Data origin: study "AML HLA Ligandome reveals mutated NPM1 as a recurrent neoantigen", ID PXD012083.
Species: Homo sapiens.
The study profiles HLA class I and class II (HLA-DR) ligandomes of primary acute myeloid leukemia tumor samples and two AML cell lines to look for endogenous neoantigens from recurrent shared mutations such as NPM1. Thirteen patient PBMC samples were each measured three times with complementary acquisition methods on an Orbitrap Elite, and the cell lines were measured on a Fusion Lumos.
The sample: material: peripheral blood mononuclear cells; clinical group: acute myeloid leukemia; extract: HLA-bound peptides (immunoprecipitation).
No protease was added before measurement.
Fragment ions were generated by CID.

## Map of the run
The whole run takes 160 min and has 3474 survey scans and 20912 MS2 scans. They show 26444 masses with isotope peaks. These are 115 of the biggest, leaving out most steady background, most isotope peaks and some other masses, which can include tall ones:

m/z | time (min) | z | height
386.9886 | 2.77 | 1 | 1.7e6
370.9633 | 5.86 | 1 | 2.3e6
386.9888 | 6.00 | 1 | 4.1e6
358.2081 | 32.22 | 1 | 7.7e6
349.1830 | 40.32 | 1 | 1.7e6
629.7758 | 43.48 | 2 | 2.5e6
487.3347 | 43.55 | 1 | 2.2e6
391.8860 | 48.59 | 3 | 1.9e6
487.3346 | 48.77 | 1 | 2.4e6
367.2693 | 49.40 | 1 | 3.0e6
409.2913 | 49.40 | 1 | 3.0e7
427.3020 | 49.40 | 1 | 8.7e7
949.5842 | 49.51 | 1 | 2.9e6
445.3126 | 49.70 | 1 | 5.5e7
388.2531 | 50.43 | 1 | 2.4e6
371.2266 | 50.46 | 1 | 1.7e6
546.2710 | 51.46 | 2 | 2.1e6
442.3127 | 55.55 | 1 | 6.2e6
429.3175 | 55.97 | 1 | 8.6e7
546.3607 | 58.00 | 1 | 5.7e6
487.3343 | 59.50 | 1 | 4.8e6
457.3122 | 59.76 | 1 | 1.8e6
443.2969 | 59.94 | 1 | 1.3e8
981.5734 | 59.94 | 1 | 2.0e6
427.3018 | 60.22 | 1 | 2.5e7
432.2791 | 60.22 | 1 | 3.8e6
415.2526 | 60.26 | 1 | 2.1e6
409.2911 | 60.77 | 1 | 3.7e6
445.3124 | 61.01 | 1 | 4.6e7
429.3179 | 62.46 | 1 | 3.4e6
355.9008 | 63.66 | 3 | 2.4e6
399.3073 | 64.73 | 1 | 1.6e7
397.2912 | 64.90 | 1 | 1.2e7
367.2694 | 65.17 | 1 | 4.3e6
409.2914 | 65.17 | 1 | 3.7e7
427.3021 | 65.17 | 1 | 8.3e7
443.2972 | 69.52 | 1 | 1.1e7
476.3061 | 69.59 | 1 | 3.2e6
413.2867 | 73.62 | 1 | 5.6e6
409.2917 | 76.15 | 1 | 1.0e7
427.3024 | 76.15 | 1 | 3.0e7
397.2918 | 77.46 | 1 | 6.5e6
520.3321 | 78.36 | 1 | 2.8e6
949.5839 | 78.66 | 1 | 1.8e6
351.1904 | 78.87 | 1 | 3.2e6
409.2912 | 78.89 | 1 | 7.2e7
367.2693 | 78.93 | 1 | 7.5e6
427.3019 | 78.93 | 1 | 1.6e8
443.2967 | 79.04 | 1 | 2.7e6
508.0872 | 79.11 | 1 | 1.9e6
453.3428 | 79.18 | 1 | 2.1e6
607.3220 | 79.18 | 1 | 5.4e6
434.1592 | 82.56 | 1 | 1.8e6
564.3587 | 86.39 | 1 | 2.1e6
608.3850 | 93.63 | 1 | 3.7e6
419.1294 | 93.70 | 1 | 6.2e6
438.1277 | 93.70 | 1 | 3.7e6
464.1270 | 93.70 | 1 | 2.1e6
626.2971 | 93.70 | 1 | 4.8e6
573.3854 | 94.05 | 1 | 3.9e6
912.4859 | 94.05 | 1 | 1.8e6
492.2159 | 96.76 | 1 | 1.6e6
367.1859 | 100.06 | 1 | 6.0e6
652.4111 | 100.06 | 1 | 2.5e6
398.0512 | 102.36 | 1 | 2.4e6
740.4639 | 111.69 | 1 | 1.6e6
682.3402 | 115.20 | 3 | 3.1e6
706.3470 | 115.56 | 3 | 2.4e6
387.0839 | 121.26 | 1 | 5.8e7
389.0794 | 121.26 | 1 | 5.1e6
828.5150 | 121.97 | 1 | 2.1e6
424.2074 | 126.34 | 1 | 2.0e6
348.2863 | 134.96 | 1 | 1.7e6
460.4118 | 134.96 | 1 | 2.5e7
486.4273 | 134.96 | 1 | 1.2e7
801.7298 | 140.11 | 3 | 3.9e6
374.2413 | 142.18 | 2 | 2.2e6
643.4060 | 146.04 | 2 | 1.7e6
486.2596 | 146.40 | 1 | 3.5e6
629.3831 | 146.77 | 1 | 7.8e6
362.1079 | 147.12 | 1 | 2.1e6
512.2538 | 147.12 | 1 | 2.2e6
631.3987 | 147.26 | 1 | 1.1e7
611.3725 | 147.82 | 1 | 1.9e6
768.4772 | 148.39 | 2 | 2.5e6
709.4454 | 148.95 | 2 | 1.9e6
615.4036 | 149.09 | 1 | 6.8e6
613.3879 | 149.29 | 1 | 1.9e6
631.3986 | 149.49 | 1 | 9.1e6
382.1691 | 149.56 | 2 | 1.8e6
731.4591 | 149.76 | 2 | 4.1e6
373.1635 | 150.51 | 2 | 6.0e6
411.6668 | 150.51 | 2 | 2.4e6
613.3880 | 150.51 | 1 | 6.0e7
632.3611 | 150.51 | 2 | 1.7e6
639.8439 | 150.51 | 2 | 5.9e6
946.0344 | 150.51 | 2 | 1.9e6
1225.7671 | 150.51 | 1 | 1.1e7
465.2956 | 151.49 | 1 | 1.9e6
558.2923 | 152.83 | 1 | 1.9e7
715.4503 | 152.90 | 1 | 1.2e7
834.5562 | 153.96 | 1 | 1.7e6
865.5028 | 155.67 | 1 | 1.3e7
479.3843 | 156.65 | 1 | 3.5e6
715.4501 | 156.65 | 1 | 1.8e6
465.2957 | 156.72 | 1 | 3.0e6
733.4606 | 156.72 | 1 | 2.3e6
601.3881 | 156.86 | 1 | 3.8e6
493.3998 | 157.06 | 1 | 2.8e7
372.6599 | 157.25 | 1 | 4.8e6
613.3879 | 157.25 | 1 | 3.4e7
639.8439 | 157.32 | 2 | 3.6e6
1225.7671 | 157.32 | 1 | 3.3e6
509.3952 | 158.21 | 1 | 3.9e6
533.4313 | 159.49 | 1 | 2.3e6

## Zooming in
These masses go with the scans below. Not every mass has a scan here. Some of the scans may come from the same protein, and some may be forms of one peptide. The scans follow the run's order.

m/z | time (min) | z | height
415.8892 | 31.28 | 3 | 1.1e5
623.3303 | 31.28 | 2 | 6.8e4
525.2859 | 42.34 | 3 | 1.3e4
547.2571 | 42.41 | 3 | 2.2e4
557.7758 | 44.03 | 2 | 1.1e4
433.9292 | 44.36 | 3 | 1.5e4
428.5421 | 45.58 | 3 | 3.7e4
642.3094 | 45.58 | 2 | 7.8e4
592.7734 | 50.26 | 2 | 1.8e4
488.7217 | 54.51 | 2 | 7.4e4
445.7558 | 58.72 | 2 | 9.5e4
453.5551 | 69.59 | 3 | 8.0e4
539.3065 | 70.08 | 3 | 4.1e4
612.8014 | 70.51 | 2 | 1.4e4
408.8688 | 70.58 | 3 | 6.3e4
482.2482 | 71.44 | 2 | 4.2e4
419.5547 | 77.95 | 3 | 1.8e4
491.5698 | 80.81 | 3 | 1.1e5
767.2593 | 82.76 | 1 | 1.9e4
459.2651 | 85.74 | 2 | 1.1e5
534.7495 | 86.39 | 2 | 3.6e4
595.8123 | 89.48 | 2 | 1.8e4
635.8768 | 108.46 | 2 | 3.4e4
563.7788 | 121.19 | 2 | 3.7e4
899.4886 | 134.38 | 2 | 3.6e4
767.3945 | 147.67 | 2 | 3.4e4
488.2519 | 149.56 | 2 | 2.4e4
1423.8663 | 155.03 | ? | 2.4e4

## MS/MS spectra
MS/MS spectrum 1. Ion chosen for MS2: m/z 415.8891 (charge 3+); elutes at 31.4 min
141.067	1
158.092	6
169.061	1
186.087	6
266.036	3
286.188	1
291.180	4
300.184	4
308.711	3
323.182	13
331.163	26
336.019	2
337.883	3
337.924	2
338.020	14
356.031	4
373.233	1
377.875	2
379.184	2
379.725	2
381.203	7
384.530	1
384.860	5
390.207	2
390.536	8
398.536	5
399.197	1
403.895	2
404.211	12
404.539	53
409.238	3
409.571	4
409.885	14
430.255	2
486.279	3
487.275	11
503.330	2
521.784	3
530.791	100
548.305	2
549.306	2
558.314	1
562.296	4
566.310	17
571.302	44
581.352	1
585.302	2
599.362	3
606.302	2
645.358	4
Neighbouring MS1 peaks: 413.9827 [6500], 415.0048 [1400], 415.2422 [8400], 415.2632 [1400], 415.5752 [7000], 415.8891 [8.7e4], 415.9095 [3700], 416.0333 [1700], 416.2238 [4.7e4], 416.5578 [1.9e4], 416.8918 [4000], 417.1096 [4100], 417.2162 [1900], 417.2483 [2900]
Top hit: NASNNELVRTK
Match confidence: 99%
Source protein: Small ribosomal subunit protein eS8 (RPS8, P62241)
Peak labels: 530.79 (y9²⁺) | 566.31 (y10²⁺) | 409.89 (parent-H2O³⁺) | 487.28 (y8²⁺) | 158.09 (a2) | 186.09 (b2) | 308.71 (y5²⁺) | 521.78 (y9-H2O²⁺) | 377.88 (y10³⁺) | 430.26 (y7²⁺) | 503.33 (y4) | 373.23 (y6²⁺) | 169.06 (b2-NH3)

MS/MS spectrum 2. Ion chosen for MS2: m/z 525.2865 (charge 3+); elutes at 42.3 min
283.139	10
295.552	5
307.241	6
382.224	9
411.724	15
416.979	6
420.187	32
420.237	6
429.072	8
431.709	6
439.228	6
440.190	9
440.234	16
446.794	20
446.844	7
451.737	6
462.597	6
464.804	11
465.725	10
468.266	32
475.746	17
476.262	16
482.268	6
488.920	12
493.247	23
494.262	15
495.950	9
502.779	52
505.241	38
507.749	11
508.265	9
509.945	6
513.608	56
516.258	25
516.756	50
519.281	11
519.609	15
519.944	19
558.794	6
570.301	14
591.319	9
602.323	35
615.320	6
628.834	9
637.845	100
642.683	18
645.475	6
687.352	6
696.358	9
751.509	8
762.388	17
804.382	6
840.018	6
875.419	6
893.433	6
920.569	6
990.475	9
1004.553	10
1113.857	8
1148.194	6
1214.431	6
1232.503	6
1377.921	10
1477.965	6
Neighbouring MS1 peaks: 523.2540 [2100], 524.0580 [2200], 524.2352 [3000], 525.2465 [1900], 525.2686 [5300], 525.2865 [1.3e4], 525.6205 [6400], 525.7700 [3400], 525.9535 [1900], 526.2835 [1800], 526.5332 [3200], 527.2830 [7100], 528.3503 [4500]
Top hit: GNKAAQPGSGKGKVQF
Match confidence: 90%
Source protein: Lupus La protein (SSB, P05455)
Peak labels: 637.85 (y13²⁺) | 502.78 (y10²⁺) | 602.32 (y12²⁺) | 468.27 (y14³⁺) | 519.94 (parent-NH3³⁺+i) | 519.61 (parent-NH3³⁺) | 494.26 (y10-NH3²⁺) | 570.30 (b6) | 519.28 (parent-H2O³⁺) | 1004.55 (y10) | 283.14 (b3-NH3) | 382.22 (y7²⁺) | 628.83 (y13-H2O²⁺) | 591.32 (b13²⁺)

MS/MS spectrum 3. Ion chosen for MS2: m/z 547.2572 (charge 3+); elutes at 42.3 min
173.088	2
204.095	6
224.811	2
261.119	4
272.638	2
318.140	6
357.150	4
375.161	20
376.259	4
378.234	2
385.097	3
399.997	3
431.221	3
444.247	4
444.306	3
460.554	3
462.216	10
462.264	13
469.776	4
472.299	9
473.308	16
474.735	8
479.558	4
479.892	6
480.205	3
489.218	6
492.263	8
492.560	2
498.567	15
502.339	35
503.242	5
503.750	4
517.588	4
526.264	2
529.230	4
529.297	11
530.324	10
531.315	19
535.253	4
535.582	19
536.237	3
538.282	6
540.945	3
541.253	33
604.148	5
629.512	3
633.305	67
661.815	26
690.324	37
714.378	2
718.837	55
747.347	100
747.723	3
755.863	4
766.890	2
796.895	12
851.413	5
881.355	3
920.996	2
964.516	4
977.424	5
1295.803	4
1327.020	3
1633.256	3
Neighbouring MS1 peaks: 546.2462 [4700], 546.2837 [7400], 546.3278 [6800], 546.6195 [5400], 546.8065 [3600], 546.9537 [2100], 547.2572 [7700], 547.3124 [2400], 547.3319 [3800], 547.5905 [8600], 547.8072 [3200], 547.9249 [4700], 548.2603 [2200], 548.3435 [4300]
Top hit: KGGNFGGRSSGPYGGGGQ
Match confidence: 90%
Source protein: Heterogeneous nuclear ribonucleoprotein A1 (HNRNPA1, P09651) (or a close relative)
Peak labels: 747.35 (b17²⁺) | 633.31 (b13²⁺) | 718.84 (b16²⁺) | 690.32 (b15²⁺) | 541.25 (parent-H2O³⁺) | 661.82 (b14²⁺) | 375.16 (y5) | 474.74 (b10²⁺) | 204.10 (y2) | 318.14 (y4) | 503.24 (b11²⁺) | 261.12 (y3) | 431.22 (b9²⁺)

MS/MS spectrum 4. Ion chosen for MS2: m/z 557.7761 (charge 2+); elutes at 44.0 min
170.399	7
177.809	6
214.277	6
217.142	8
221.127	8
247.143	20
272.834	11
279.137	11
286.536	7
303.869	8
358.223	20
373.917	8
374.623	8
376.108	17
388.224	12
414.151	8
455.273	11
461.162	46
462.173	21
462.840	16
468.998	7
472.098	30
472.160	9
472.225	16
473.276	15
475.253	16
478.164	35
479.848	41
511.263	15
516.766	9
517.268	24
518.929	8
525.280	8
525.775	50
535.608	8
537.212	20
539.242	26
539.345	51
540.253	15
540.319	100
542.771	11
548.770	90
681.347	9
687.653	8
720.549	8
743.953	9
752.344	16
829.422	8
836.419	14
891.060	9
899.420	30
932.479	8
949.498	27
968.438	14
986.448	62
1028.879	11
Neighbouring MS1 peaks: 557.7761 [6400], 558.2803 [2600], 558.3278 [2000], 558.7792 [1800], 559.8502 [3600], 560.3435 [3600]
Top hit: KSFSKEELM[+15.9949]
Match confidence: 99%
Source protein: Nucleolar protein 56 (NOP56, O00567)
Peak labels: 548.77 (parent-H2O²⁺) | 986.45 (y8) | 525.78 (parent-CH4SO²⁺) | 899.42 (y7) | 949.50 (b8) | 752.34 (y6) | 475.25 (b8²⁺) | 836.42 (b7) | 968.44 (y8-H2O) | 279.14 (y2) | 932.48 (b8-NH3)

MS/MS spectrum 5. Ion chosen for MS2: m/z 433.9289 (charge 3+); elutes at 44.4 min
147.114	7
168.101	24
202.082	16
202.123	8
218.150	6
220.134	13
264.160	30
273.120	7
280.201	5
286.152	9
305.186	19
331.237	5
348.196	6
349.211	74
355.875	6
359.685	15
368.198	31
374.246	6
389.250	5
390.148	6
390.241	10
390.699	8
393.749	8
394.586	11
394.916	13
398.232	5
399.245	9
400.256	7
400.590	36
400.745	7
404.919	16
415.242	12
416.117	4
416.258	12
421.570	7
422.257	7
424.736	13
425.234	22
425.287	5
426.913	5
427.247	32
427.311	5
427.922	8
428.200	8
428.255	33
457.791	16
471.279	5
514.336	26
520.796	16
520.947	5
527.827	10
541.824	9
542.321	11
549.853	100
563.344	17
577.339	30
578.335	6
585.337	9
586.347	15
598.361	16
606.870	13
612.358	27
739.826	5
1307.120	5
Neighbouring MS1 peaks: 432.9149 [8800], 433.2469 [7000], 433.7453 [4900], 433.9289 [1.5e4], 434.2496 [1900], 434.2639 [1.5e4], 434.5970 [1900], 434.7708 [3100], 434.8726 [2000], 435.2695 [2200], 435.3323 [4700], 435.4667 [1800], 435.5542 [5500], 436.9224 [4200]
Top hit: SNALKRGEIIAK
Match confidence: 99%
Source protein: Heterogeneous nuclear ribonucleoprotein M (HNRNPM, P52272)
Peak labels: 549.85 (y10²⁺) | 428.26 (parent-NH3³⁺) | 368.20 (b4-H2O) | 577.34 (b11²⁺) | 514.34 (y9²⁺) | 404.92 (y11³⁺) | 598.36 (y11-NH3²⁺) | 457.79 (y8²⁺) | 202.08 (b2) | 606.87 (y11²⁺) | 542.32 (b10²⁺+i) | 541.82 (b10²⁺) | 393.75 (y7²⁺) | 427.92 (parent-H2O³⁺) | 273.12 (b3) | 147.11 (y1) | 218.15 (y2) | 331.24 (y3)

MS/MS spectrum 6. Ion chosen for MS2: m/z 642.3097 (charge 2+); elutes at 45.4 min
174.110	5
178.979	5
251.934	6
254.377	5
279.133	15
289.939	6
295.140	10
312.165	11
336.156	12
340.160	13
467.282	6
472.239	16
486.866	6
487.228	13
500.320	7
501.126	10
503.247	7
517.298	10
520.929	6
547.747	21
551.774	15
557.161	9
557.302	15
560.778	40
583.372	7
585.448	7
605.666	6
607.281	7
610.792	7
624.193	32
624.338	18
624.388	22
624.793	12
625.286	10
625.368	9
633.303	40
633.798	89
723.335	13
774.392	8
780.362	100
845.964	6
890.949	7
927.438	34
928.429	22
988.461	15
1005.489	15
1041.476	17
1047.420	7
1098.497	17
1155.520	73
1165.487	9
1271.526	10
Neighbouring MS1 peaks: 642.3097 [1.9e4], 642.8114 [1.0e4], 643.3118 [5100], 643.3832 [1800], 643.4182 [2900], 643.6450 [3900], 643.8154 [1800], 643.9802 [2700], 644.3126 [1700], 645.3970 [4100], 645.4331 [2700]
Top hit: KGGNFGGRSSGPY
Match confidence: 99%
Source protein: Heterogeneous nuclear ribonucleoprotein A1 (HNRNPA1, P09651) (or a close relative)
Peak labels: 780.36 (y8) | 633.80 (parent-NH3²⁺) | 1155.52 (y12) | 633.30 (parent-H2O²⁺) | 927.44 (y9) | 1098.50 (y11) | 1041.48 (y10) | 1005.49 (b11) | 551.77 (b12²⁺) | 988.46 (b11-NH3) | 279.13 (y2) | 340.16 (b4-NH3) | 487.23 (b5-NH3) | 723.34 (y7) | 336.16 (y3) | 774.39 (b8) | 503.25 (b11²⁺)

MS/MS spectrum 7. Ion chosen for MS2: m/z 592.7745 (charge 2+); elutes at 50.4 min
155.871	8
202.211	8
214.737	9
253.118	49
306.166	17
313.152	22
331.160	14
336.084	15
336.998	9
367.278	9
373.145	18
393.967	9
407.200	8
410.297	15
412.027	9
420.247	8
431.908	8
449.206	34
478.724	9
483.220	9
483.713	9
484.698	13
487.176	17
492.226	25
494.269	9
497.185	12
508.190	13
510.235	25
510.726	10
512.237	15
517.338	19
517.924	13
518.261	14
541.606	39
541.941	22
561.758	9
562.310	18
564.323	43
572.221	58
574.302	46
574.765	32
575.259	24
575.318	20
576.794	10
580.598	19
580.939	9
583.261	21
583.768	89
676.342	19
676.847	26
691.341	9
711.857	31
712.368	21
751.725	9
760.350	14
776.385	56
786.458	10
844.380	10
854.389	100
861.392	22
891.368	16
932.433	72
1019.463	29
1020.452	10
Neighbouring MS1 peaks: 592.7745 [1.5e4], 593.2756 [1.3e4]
Top hit: SDKPGSTSTASF
Match confidence: 99%
Source protein: Vesicle-associated membrane protein-associated protein A (VAPA, Q9P0L0)
Peak labels: 854.39 (y9) | 583.77 (parent-H2O²⁺) | 932.43 (b10) | 253.12 (y2) | 1019.46 (b11) | 510.24 (b11²⁺) | 313.15 (b3-H2O) | 861.39 (b9) | 512.24 (y5) | 331.16 (b3) | 760.35 (b8)

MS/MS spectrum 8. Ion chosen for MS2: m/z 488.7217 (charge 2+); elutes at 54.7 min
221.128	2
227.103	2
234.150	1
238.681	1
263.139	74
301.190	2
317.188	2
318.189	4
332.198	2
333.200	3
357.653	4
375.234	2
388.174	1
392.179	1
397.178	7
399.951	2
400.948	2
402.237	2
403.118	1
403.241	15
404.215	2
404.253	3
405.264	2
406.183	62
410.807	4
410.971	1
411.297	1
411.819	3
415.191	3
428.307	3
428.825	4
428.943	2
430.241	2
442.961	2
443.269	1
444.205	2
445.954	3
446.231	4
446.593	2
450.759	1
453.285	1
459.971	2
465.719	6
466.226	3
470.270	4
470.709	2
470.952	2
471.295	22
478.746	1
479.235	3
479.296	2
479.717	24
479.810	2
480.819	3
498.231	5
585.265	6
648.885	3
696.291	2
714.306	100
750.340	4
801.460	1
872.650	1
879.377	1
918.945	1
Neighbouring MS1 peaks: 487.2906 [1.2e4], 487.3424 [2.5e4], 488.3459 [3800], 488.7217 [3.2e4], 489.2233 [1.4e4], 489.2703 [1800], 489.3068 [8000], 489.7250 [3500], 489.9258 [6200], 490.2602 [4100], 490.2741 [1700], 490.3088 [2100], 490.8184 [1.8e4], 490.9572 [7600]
Top hit: PERDSEPF
Match confidence: 98%
Source protein: Protein Red (IK, Q13123)
Peak labels: 714.31 (b6) | 263.14 (y2) | 406.18 (b7²⁺) | 479.72 (parent-H2O²⁺) | 397.18 (b7-H2O²⁺) | 585.27 (b5) | 498.23 (b4) | 750.34 (y6) | 357.65 (b6²⁺) | 696.29 (b6-H2O) | 227.10 (b2) | 392.18 (y3) | 879.38 (y7)

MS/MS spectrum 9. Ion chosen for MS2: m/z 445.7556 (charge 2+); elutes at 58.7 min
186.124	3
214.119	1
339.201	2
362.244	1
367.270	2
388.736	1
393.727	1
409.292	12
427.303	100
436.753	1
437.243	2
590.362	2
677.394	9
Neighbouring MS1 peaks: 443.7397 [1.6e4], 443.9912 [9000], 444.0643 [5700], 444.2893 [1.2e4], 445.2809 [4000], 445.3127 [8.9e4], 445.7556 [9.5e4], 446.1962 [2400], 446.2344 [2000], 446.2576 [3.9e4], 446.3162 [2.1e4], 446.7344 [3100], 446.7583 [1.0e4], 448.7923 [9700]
Top hit: NVSSISRK
Match confidence: 90%
Source protein: SAP domain-containing ribonucleoprotein (SARNP, P82979)
Peak labels: 677.39 (y6) | 186.12 (a2) | 437.24 (parent-NH3²⁺) | 339.20 (y6²⁺) | 590.36 (y5) | 214.12 (b2) | 388.74 (y7²⁺) | 436.75 (parent-H2O²⁺)

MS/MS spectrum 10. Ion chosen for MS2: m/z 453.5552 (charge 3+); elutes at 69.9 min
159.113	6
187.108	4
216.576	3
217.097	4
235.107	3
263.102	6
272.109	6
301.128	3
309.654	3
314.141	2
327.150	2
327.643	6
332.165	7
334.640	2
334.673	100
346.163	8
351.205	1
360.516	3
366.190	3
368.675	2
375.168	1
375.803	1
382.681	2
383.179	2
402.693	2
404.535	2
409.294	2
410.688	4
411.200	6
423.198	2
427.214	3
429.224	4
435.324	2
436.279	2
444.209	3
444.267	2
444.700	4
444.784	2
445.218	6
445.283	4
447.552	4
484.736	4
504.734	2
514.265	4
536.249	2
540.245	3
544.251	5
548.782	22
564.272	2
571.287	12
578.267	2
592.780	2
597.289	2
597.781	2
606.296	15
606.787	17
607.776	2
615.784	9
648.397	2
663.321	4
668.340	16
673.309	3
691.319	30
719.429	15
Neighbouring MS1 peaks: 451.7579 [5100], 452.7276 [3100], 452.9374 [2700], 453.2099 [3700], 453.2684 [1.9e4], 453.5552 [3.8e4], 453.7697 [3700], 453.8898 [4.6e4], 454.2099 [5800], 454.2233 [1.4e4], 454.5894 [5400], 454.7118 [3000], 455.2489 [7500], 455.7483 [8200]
Top hit: FDKYHPGYFGK
Match confidence: 99%
Source protein: Large ribosomal subunit protein uL15 (RPL27A, P46776)
Peak labels: 334.67 (y6²⁺) | 691.32 (b5) | 548.78 (y9²⁺) | 668.34 (y6) | 606.30 (y10²⁺) | 571.29 (y5) | 346.16 (b5²⁺) | 263.10 (b2) | 544.25 (int(DKYH)) | 484.74 (y8²⁺) | 663.32 (a5) | 429.22 (int(KYH)) | 447.55 (parent-H2O³⁺) | 187.11 (y2-NH3) | 514.27 (y4) | 301.13 (int(YH)) | 366.19 (y9³⁺) | 235.11 (a2) | 673.31 (b5-H2O) | 536.25 (b4-H2O) | 423.20 (b7²⁺) | 404.54 (y10³⁺) | 597.29 (y10-H2O²⁺) | 578.27 (b9²⁺) | 504.73 (b8²⁺) | 351.21 (y3)

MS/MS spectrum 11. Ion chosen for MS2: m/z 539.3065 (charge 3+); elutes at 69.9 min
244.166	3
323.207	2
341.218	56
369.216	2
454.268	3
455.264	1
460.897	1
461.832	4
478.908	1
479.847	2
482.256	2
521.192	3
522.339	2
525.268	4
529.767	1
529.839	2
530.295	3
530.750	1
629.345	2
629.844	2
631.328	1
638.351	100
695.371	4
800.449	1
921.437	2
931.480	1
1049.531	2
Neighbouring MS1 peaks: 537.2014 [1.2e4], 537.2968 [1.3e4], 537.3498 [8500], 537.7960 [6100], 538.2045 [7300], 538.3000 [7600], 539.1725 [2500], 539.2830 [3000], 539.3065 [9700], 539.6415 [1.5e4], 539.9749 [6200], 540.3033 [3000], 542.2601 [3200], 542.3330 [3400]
Top hit: LLKEKYGINTDPPK
Match confidence: 90%
Source protein: Splicing factor 3B subunit 6 (SF3B6, Q9Y3B4)
Peak labels: 638.35 (b11²⁺) | 341.22 (y3) | 695.37 (y12²⁺) | 244.17 (y2) | 629.84 (b11-H2O²⁺+i) | 323.21 (y3-H2O) | 629.35 (b11-H2O²⁺) | 631.33 (y11²⁺)

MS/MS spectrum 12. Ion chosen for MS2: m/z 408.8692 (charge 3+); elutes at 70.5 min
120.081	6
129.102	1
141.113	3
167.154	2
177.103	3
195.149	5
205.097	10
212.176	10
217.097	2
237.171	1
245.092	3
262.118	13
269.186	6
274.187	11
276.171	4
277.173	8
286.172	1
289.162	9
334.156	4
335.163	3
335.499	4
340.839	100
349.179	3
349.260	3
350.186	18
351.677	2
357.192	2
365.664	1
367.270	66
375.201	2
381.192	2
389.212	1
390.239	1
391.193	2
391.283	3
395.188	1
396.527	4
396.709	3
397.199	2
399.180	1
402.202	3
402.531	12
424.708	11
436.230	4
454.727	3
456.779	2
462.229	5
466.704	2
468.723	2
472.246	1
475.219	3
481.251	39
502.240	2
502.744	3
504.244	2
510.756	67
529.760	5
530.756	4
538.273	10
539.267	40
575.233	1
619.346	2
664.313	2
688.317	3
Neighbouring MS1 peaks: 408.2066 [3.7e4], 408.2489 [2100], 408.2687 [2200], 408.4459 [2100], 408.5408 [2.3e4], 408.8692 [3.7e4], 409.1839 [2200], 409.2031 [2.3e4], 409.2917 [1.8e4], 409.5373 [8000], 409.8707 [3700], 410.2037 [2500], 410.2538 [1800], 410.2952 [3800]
Top hit: FGPMKGGNFGGR
Match confidence: 99%
Source protein: Heterogeneous nuclear ribonucleoprotein A1 (HNRNPA1, P09651) (or a close relative)
Peak labels: 340.84 (y10³⁺) | 510.76 (y10²⁺) | 539.27 (y11²⁺) | 262.12 (int(FGG)) | 205.10 (b2) | 289.16 (y3) | 120.08 (Imm-F) | 462.23 (y9²⁺) | 436.23 (y4) | 530.76 (y11-NH3²⁺) | 396.71 (y8²⁺) | 177.10 (a2) | 502.74 (y10-NH3²⁺+i) | 502.24 (y10-NH3²⁺) | 357.19 (int(PMK)) | 664.31 (y7) | 468.72 (b9²⁺) | 395.19 (b8²⁺)

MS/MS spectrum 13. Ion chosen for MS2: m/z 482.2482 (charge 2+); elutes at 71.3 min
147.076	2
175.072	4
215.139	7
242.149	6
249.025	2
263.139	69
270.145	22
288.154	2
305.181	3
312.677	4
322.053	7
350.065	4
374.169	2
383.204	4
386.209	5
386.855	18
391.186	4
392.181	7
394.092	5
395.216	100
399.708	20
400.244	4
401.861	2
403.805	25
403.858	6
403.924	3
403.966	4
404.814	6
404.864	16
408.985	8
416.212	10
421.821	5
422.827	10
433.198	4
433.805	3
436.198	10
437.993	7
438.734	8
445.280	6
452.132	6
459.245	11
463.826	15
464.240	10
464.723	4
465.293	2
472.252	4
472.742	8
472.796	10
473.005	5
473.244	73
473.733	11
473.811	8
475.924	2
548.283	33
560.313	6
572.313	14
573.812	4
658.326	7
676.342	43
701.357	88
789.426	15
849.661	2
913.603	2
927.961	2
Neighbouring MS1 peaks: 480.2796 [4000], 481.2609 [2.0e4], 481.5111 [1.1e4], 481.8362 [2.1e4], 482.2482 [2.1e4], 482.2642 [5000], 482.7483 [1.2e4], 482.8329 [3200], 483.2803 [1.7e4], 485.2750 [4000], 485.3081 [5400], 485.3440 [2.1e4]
Top hit: SSLQREPF
Match confidence: 99%
Source protein: Protein DEK (DEK, P35659)
Peak labels: 395.22 (y6²⁺) | 701.36 (b6) | 473.24 (parent-H2O²⁺) | 263.14 (y2) | 676.34 (y5) | 548.28 (y4) | 270.15 (b3-H2O) | 399.71 (b7²⁺) | 789.43 (y6) | 572.31 (b5) | 473.73 (parent-NH3²⁺) | 416.21 (b4) | 438.73 (y7²⁺) | 658.33 (y5-H2O) | 392.18 (y3) | 242.15 (int(LQ)) | 386.21 (y6-H2O²⁺) | 175.07 (b2) | 383.20 (int(REP)) | 147.08 (a2) | 288.15 (b3) | 374.17 (y3-H2O)

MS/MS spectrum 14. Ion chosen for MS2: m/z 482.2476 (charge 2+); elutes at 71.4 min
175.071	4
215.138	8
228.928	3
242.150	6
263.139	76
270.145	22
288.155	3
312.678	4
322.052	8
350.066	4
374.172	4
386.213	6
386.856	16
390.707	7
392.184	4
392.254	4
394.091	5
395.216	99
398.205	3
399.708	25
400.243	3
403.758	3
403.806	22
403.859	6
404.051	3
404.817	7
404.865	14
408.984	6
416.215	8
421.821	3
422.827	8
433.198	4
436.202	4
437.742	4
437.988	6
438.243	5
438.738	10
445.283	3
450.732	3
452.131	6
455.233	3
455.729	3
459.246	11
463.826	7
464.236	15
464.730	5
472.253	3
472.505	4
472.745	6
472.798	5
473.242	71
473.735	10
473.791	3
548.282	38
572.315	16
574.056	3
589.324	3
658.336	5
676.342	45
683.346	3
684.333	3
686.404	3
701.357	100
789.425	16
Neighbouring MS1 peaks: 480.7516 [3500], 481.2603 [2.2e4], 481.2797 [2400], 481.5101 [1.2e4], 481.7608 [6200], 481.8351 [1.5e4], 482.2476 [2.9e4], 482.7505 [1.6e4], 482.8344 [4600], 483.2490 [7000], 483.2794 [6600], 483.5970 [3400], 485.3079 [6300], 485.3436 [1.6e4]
The same precursor as scan 13 and at about the same time. Recurring here: that scan's b6, b7²⁺, y2, y3, y4, y5, y6 and y6²⁺.
Top hit: SSLQREPF
Match confidence: 99%
Source protein: Protein DEK (DEK, P35659)
Peak labels: 701.36 (b6) | 395.22 (y6²⁺) | 263.14 (y2) | 473.24 (parent-H2O²⁺) | 676.34 (y5) | 548.28 (y4) | 399.71 (b7²⁺) | 270.15 (b3-H2O) | 789.43 (y6) | 572.32 (b5) | 473.74 (parent-NH3²⁺) | 416.22 (b4) | 390.71 (b7-H2O²⁺) | 242.15 (int(LQ)) | 386.21 (y6-H2O²⁺) | 658.34 (y5-H2O) | 374.17 (y3-H2O) | 392.18 (y3) | 175.07 (b2) | 288.16 (b3) | 684.33 (b6-NH3) | 683.35 (b6-H2O) | 398.21 (b4-H2O)

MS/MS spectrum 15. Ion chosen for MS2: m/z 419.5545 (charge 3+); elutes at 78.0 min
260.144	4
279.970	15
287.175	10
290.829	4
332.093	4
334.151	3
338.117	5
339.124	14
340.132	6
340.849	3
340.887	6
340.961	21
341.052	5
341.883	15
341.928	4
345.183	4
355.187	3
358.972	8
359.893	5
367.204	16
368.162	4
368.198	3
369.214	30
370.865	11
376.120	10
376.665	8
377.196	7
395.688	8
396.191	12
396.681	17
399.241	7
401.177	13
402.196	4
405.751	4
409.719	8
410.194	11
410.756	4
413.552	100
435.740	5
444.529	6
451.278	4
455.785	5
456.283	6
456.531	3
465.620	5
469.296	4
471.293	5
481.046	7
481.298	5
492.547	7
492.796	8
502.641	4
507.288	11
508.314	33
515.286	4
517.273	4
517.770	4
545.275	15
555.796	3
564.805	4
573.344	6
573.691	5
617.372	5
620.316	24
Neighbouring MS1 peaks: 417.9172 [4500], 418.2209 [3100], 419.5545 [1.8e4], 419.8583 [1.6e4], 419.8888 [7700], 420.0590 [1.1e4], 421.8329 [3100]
Top hit: QDYIAVKEKY
Match confidence: 70%
Alternatives: none of these (prob. 30%)
Source protein: Small ribosomal subunit protein uS7 (RPS5, P46782), if the peptide is right
Peak labels: 413.55 (parent-H2O³⁺) | 369.21 (y6²⁺) | 507.29 (y8²⁺) | 409.72 (b7²⁺) | 564.81 (y9²⁺) | 555.80 (y9-H2O²⁺)

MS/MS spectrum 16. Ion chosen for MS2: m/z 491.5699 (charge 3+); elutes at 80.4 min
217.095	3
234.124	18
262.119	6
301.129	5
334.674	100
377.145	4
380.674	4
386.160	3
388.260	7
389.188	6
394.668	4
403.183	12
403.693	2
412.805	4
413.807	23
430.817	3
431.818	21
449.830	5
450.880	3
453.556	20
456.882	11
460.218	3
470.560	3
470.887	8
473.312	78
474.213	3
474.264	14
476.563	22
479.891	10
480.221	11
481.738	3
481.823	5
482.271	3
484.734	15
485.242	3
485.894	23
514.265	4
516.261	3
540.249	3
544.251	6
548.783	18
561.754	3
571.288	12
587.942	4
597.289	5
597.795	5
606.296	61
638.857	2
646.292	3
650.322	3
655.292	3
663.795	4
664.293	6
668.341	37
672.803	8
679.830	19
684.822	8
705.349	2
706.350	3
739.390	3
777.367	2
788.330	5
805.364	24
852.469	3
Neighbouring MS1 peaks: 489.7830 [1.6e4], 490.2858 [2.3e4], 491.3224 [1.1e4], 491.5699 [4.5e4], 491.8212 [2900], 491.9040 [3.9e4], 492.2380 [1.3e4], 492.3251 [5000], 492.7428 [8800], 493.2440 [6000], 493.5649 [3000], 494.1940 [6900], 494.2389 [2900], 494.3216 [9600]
Compared with scan 10, this peptide measures about 114.04 Da heavier. The peaks in common include that scan's y4, y5, y6, y6²⁺, y8²⁺, y9²⁺ and y10²⁺. Moved by the same mass, divided by the ion's charge: scan 10's b2 to 377.15 (b3 here), b5 to 805.36 (b6 here), b5²⁺ to 403.18 (b6²⁺ here), b7²⁺ to 480.22 (b8²⁺ here), b8²⁺ to 561.75 (b9²⁺ here).
Top hit: NFDKYHPGYFGK
Match confidence: 99%
Source protein: Large ribosomal subunit protein uL15 (RPL27A, P46776)
Peak labels: 334.67 (y6²⁺) | 606.30 (y10²⁺) | 668.34 (y6) | 805.36 (b6) | 485.89 (parent-NH3³⁺) | 453.56 (y11³⁺) | 679.83 (y11²⁺) | 234.12 (a2) | 548.78 (y9²⁺) | 484.73 (y8²⁺) | 571.29 (y5) | 403.18 (b6²⁺) | 480.22 (b8²⁺) | 544.25 (int(DKYH)) | 262.12 (b2) | 664.29 (b11²⁺+i) | 788.33 (b6-NH3) | 301.13 (int(YH)) | 597.80 (y10-H2O²⁺+i) | 597.29 (y10-H2O²⁺) | 377.15 (b3) | 663.80 (b11²⁺) | 514.27 (y4) | 394.67 (b6-NH3²⁺) | 655.29 (b11-NH3²⁺) | 561.75 (b9²⁺) | 777.37 (a6)

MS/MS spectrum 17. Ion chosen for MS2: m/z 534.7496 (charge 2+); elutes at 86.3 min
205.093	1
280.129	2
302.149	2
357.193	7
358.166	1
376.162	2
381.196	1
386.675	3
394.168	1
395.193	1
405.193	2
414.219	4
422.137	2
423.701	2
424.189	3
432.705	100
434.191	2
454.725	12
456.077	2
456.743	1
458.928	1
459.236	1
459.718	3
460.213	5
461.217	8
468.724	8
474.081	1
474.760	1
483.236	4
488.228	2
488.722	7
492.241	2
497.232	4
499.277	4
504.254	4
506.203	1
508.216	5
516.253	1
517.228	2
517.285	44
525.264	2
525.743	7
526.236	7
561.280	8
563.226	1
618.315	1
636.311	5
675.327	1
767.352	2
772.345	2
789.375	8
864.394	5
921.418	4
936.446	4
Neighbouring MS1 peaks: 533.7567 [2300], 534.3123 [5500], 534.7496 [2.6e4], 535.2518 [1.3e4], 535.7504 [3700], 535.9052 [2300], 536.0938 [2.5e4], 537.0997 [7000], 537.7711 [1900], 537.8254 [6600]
Compared with scan 12, the neutral mass is about 156.10 Da lighter. The peaks in common include scan 12's b8²⁺ and b9²⁺. Moved by the same mass, divided by the ion's charge: that scan's y4 to 280.13 (y3 here), y7 to 508.22 (y6 here), y10²⁺ to 432.71 (y9²⁺ here), y11²⁺ to 461.22 (y10²⁺ here).
Top hit: FGPMKGGNFGG
Match confidence: 99%
Source protein: Heterogeneous nuclear ribonucleoprotein A1 (HNRNPA1, P09651) (or a close relative)
Peak labels: 432.71 (y9²⁺) | 789.38 (b8) | 468.72 (b9²⁺) | 461.22 (y10²⁺) | 561.28 (b5) | 525.74 (parent-H2O²⁺) | 357.19 (int(PMK)) | 488.72 (b10-NH3²⁺) | 526.24 (parent-NH3²⁺) | 636.31 (y7) | 508.22 (y6) | 460.21 (b9-NH3²⁺) | 864.39 (y9) | 497.23 (b10²⁺) | 414.22 (int(GPMK)) | 921.42 (y10) | 936.45 (b9) | 424.19 (y9-NH3²⁺) | 459.72 (b9-H2O²⁺) | 386.68 (b8-NH3²⁺) | 488.23 (b10-H2O²⁺) | 767.35 (y8) | 280.13 (y3) | 376.16 (y4-H2O) | 302.15 (b3) | 772.35 (b8-NH3) | 618.32 (b6) | 394.17 (y4) | 675.33 (b7) | 395.19 (b8²⁺)

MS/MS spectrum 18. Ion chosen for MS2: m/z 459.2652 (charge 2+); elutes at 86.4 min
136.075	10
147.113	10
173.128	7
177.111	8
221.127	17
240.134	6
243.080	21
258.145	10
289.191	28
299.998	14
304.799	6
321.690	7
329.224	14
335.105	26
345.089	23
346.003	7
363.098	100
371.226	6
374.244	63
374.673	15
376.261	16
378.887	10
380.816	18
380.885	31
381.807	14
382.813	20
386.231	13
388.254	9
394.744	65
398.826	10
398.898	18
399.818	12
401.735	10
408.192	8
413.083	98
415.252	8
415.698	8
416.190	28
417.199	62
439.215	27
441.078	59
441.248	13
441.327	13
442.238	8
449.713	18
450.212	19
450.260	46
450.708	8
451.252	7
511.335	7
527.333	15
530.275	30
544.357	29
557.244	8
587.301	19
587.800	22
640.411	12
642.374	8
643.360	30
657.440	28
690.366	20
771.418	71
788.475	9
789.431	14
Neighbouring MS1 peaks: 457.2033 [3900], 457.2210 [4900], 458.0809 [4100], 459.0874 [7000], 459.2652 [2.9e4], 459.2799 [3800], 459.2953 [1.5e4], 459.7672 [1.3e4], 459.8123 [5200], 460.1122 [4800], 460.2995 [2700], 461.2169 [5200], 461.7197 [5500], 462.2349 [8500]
Top hit: EMLRAAVK
Match confidence: 98%
Source protein: BPTF-associated chromatin complex component 1 (BACC1, Q8IXM2)
Peak labels: 771.42 (b7) | 394.74 (y7²⁺) | 450.26 (parent-H2O²⁺) | 530.28 (b4) | 544.36 (y5) | 657.44 (y6) | 243.08 (b2-H2O) | 527.33 (y5-NH3) | 329.22 (y6²⁺) | 386.23 (y7-NH3²⁺) | 640.41 (y6-NH3) | 147.11 (y1) | 388.25 (y4) | 788.48 (y7) | 371.23 (y4-NH3)

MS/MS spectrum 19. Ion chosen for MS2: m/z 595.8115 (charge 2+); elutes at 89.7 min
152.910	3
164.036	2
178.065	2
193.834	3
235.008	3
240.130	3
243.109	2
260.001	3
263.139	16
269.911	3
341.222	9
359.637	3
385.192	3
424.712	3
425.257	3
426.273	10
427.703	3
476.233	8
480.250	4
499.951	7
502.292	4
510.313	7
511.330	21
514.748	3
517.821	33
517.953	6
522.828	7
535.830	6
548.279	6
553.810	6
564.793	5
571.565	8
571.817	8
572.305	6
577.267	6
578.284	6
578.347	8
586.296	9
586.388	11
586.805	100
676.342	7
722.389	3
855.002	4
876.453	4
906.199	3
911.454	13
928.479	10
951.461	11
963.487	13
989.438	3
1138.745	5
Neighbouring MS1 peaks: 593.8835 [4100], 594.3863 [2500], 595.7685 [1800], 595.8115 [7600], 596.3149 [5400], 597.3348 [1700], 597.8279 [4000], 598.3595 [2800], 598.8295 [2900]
Against scan 13, the neutral mass is about 227.13 Da heavier. The peaks in common include scan 13's y2, y4 and y5. Moved by the same mass: scan 13's b6 to 928.48 (b8 here).
Top hit: QVSSLQREPF
Match confidence: 99%
Source protein: Protein DEK (DEK, P35659)
Peak labels: 586.81 (parent-H2O²⁺) | 263.14 (y2) | 911.45 (b8-NH3) | 963.49 (y8) | 928.48 (b8) | 676.34 (y5) | 548.28 (y4) | 876.45 (y7)

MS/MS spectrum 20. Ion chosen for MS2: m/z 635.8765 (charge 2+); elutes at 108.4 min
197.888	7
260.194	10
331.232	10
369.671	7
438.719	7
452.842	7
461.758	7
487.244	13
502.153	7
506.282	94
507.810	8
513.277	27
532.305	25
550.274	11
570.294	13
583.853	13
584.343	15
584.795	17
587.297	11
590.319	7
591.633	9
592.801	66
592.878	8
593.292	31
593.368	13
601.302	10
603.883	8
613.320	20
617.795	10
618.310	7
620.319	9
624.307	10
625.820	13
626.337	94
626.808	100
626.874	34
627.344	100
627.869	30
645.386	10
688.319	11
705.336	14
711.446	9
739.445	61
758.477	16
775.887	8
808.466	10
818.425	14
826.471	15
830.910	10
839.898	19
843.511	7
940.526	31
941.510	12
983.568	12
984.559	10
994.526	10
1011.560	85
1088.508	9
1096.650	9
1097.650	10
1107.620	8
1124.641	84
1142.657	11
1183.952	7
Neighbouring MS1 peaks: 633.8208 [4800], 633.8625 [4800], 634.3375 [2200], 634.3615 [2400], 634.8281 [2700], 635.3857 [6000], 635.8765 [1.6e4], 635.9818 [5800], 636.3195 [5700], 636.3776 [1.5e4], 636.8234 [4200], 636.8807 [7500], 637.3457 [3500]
Top hit: RINEILSNALK
Match confidence: 99%
Source protein: Heterogeneous nuclear ribonucleoprotein M (HNRNPM, P52272)
Peak labels: 506.28 (b9²⁺) | 1011.56 (b9) | 1124.64 (b10) | 739.45 (b6) | 626.87 (parent-H2O²⁺) | 940.53 (b8) | 513.28 (b4) | 532.31 (y5) | 758.48 (y7) | 826.47 (b7) | 983.57 (y9-H2O) | 260.19 (y2) | 1097.65 (y10-H2O+i) | 645.39 (y6) | 331.23 (y3) | 994.53 (b9-NH3) | 808.47 (b7-H2O) | 1096.65 (y10-H2O) | 711.45 (a6) | 1107.62 (b10-NH3) | 461.76 (b8-H2O²⁺)

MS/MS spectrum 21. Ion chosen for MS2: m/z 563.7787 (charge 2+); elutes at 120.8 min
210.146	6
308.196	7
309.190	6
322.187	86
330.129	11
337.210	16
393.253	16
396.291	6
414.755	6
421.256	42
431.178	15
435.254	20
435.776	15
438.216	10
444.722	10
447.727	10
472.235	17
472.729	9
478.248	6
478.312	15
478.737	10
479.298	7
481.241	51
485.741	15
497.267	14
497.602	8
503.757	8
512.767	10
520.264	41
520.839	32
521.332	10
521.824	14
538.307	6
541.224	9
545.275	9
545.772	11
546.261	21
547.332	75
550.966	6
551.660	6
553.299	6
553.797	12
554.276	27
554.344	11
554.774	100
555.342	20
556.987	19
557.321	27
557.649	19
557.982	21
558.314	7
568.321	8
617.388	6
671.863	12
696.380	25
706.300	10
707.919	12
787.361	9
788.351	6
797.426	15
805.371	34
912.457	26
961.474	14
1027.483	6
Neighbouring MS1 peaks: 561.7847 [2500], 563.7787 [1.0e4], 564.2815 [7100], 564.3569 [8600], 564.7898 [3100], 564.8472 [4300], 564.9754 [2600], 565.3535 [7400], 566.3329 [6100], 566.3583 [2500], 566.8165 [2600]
Top hit: VDDTQFVRF
Match confidence: 99%
Source protein: HLA class I histocompatibility antigen, B alpha chain (HLA-B, P01889) (or a close relative)
Peak labels: 554.77 (parent-H2O²⁺) | 322.19 (y2) | 481.24 (b8²⁺) | 421.26 (y3) | 805.37 (b7) | 912.46 (y7) | 696.38 (y5) | 472.24 (b8-H2O²⁺) | 797.43 (y6) | 431.18 (b4) | 961.47 (b8) | 330.13 (b3) | 706.30 (b6) | 447.73 (y7-H2O²⁺) | 787.36 (b7-H2O) | 541.22 (b5-H2O) | 472.73 (b8-NH3²⁺) | 568.32 (y4) | 1027.48 (y8) | 788.35 (b7-NH3)

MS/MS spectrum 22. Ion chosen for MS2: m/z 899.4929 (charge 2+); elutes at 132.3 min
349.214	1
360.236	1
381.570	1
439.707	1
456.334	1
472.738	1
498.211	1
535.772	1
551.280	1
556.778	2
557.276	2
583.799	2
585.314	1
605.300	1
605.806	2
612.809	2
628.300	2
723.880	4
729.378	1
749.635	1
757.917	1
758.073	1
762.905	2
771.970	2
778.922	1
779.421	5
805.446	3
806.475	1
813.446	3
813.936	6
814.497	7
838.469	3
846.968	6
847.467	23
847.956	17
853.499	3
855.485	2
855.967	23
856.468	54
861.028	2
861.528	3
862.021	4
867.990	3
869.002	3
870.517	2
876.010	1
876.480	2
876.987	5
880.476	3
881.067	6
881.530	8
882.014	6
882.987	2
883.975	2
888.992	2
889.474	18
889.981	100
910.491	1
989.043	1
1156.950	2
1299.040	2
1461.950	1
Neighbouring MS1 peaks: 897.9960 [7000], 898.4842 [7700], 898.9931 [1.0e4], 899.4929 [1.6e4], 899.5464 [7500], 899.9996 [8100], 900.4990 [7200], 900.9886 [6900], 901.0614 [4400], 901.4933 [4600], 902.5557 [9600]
Top hit: no peptide assigned

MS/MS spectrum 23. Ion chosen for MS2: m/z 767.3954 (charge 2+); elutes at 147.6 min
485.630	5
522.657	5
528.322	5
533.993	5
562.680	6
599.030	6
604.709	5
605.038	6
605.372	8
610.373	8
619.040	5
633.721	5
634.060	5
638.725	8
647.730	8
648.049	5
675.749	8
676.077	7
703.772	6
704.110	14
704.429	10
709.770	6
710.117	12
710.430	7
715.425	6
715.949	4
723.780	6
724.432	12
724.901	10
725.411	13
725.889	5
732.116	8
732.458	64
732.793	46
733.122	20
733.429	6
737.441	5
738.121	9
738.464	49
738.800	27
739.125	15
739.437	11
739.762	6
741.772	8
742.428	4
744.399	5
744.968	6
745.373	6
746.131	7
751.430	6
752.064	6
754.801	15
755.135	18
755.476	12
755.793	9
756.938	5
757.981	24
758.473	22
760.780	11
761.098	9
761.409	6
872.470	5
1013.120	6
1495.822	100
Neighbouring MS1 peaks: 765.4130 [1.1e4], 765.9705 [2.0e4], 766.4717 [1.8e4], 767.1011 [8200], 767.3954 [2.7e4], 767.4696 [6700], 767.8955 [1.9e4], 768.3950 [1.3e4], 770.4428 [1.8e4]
Top hit: no reliable match

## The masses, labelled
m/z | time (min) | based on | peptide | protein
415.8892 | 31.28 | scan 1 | NASNNELVRTK | RPS8
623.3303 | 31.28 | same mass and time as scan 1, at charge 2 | NASNNELVRTK | RPS8
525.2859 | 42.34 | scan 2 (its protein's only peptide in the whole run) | GNKAAQPGSGKGKVQF | SSB (rests on one peptide)
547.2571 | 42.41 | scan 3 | KGGNFGGRSSGPYGGGGQ | HNRNPA1 (or a close relative)
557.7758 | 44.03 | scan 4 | KSFSKEELM[+15.9949] | NOP56
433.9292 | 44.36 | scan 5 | SNALKRGEIIAK | HNRNPM
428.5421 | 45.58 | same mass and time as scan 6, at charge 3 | KGGNFGGRSSGPY | HNRNPA1 (or a close relative)
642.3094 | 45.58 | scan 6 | KGGNFGGRSSGPY | HNRNPA1 (or a close relative)
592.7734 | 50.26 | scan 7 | SDKPGSTSTASF | VAPA
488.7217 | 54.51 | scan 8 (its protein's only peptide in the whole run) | PERDSEPF | IK (rests on one peptide)
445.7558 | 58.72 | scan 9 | NVSSISRK | SARNP
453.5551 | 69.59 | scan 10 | FDKYHPGYFGK | RPL27A
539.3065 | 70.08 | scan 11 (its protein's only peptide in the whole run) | LLKEKYGINTDPPK | SF3B6 (rests on one peptide)
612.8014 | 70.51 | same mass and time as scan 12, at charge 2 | FGPMKGGNFGGR | HNRNPA1 (or a close relative)
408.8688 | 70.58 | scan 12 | FGPMKGGNFGGR | HNRNPA1 (or a close relative)
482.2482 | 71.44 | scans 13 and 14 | SSLQREPF | DEK
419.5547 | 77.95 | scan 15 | QDYIAVKEKY (uncertain) | RPS5, if the peptide is right
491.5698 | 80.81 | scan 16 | NFDKYHPGYFGK | RPL27A
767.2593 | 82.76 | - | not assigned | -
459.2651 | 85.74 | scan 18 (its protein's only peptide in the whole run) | EMLRAAVK | BACC1 (rests on one peptide)
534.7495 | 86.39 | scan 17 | FGPMKGGNFGG | HNRNPA1 (or a close relative)
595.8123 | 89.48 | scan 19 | QVSSLQREPF | DEK
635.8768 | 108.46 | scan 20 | RINEILSNALK | HNRNPM
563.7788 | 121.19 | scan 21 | VDDTQFVRF | HLA-B (or a close relative)
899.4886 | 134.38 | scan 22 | not assigned | -
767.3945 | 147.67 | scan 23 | not assigned | -
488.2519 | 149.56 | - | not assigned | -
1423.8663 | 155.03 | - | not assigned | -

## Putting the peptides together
- Scans 3, 6, 12 and 17: 4 peptides of Heterogeneous nuclear ribonucleoprotein A1 (HNRNPA1, P09651). These scans cover residues 325-346 of its 372 residues. Each could also come from a close relative.
- Scans 5 and 20: 2 peptides of Heterogeneous nuclear ribonucleoprotein M (HNRNPM, P52272). These scans cover residues 371-388 of its 730 residues.
- Scans 10 and 16: 2 peptides of Large ribosomal subunit protein uL15 (RPL27A, P46776). These scans cover residues 44-55 of its 148 residues.
- Scans 13, 14 and 19: 2 peptides of Protein DEK (DEK, P35659). These scans cover residues 69-78 of its 375 residues.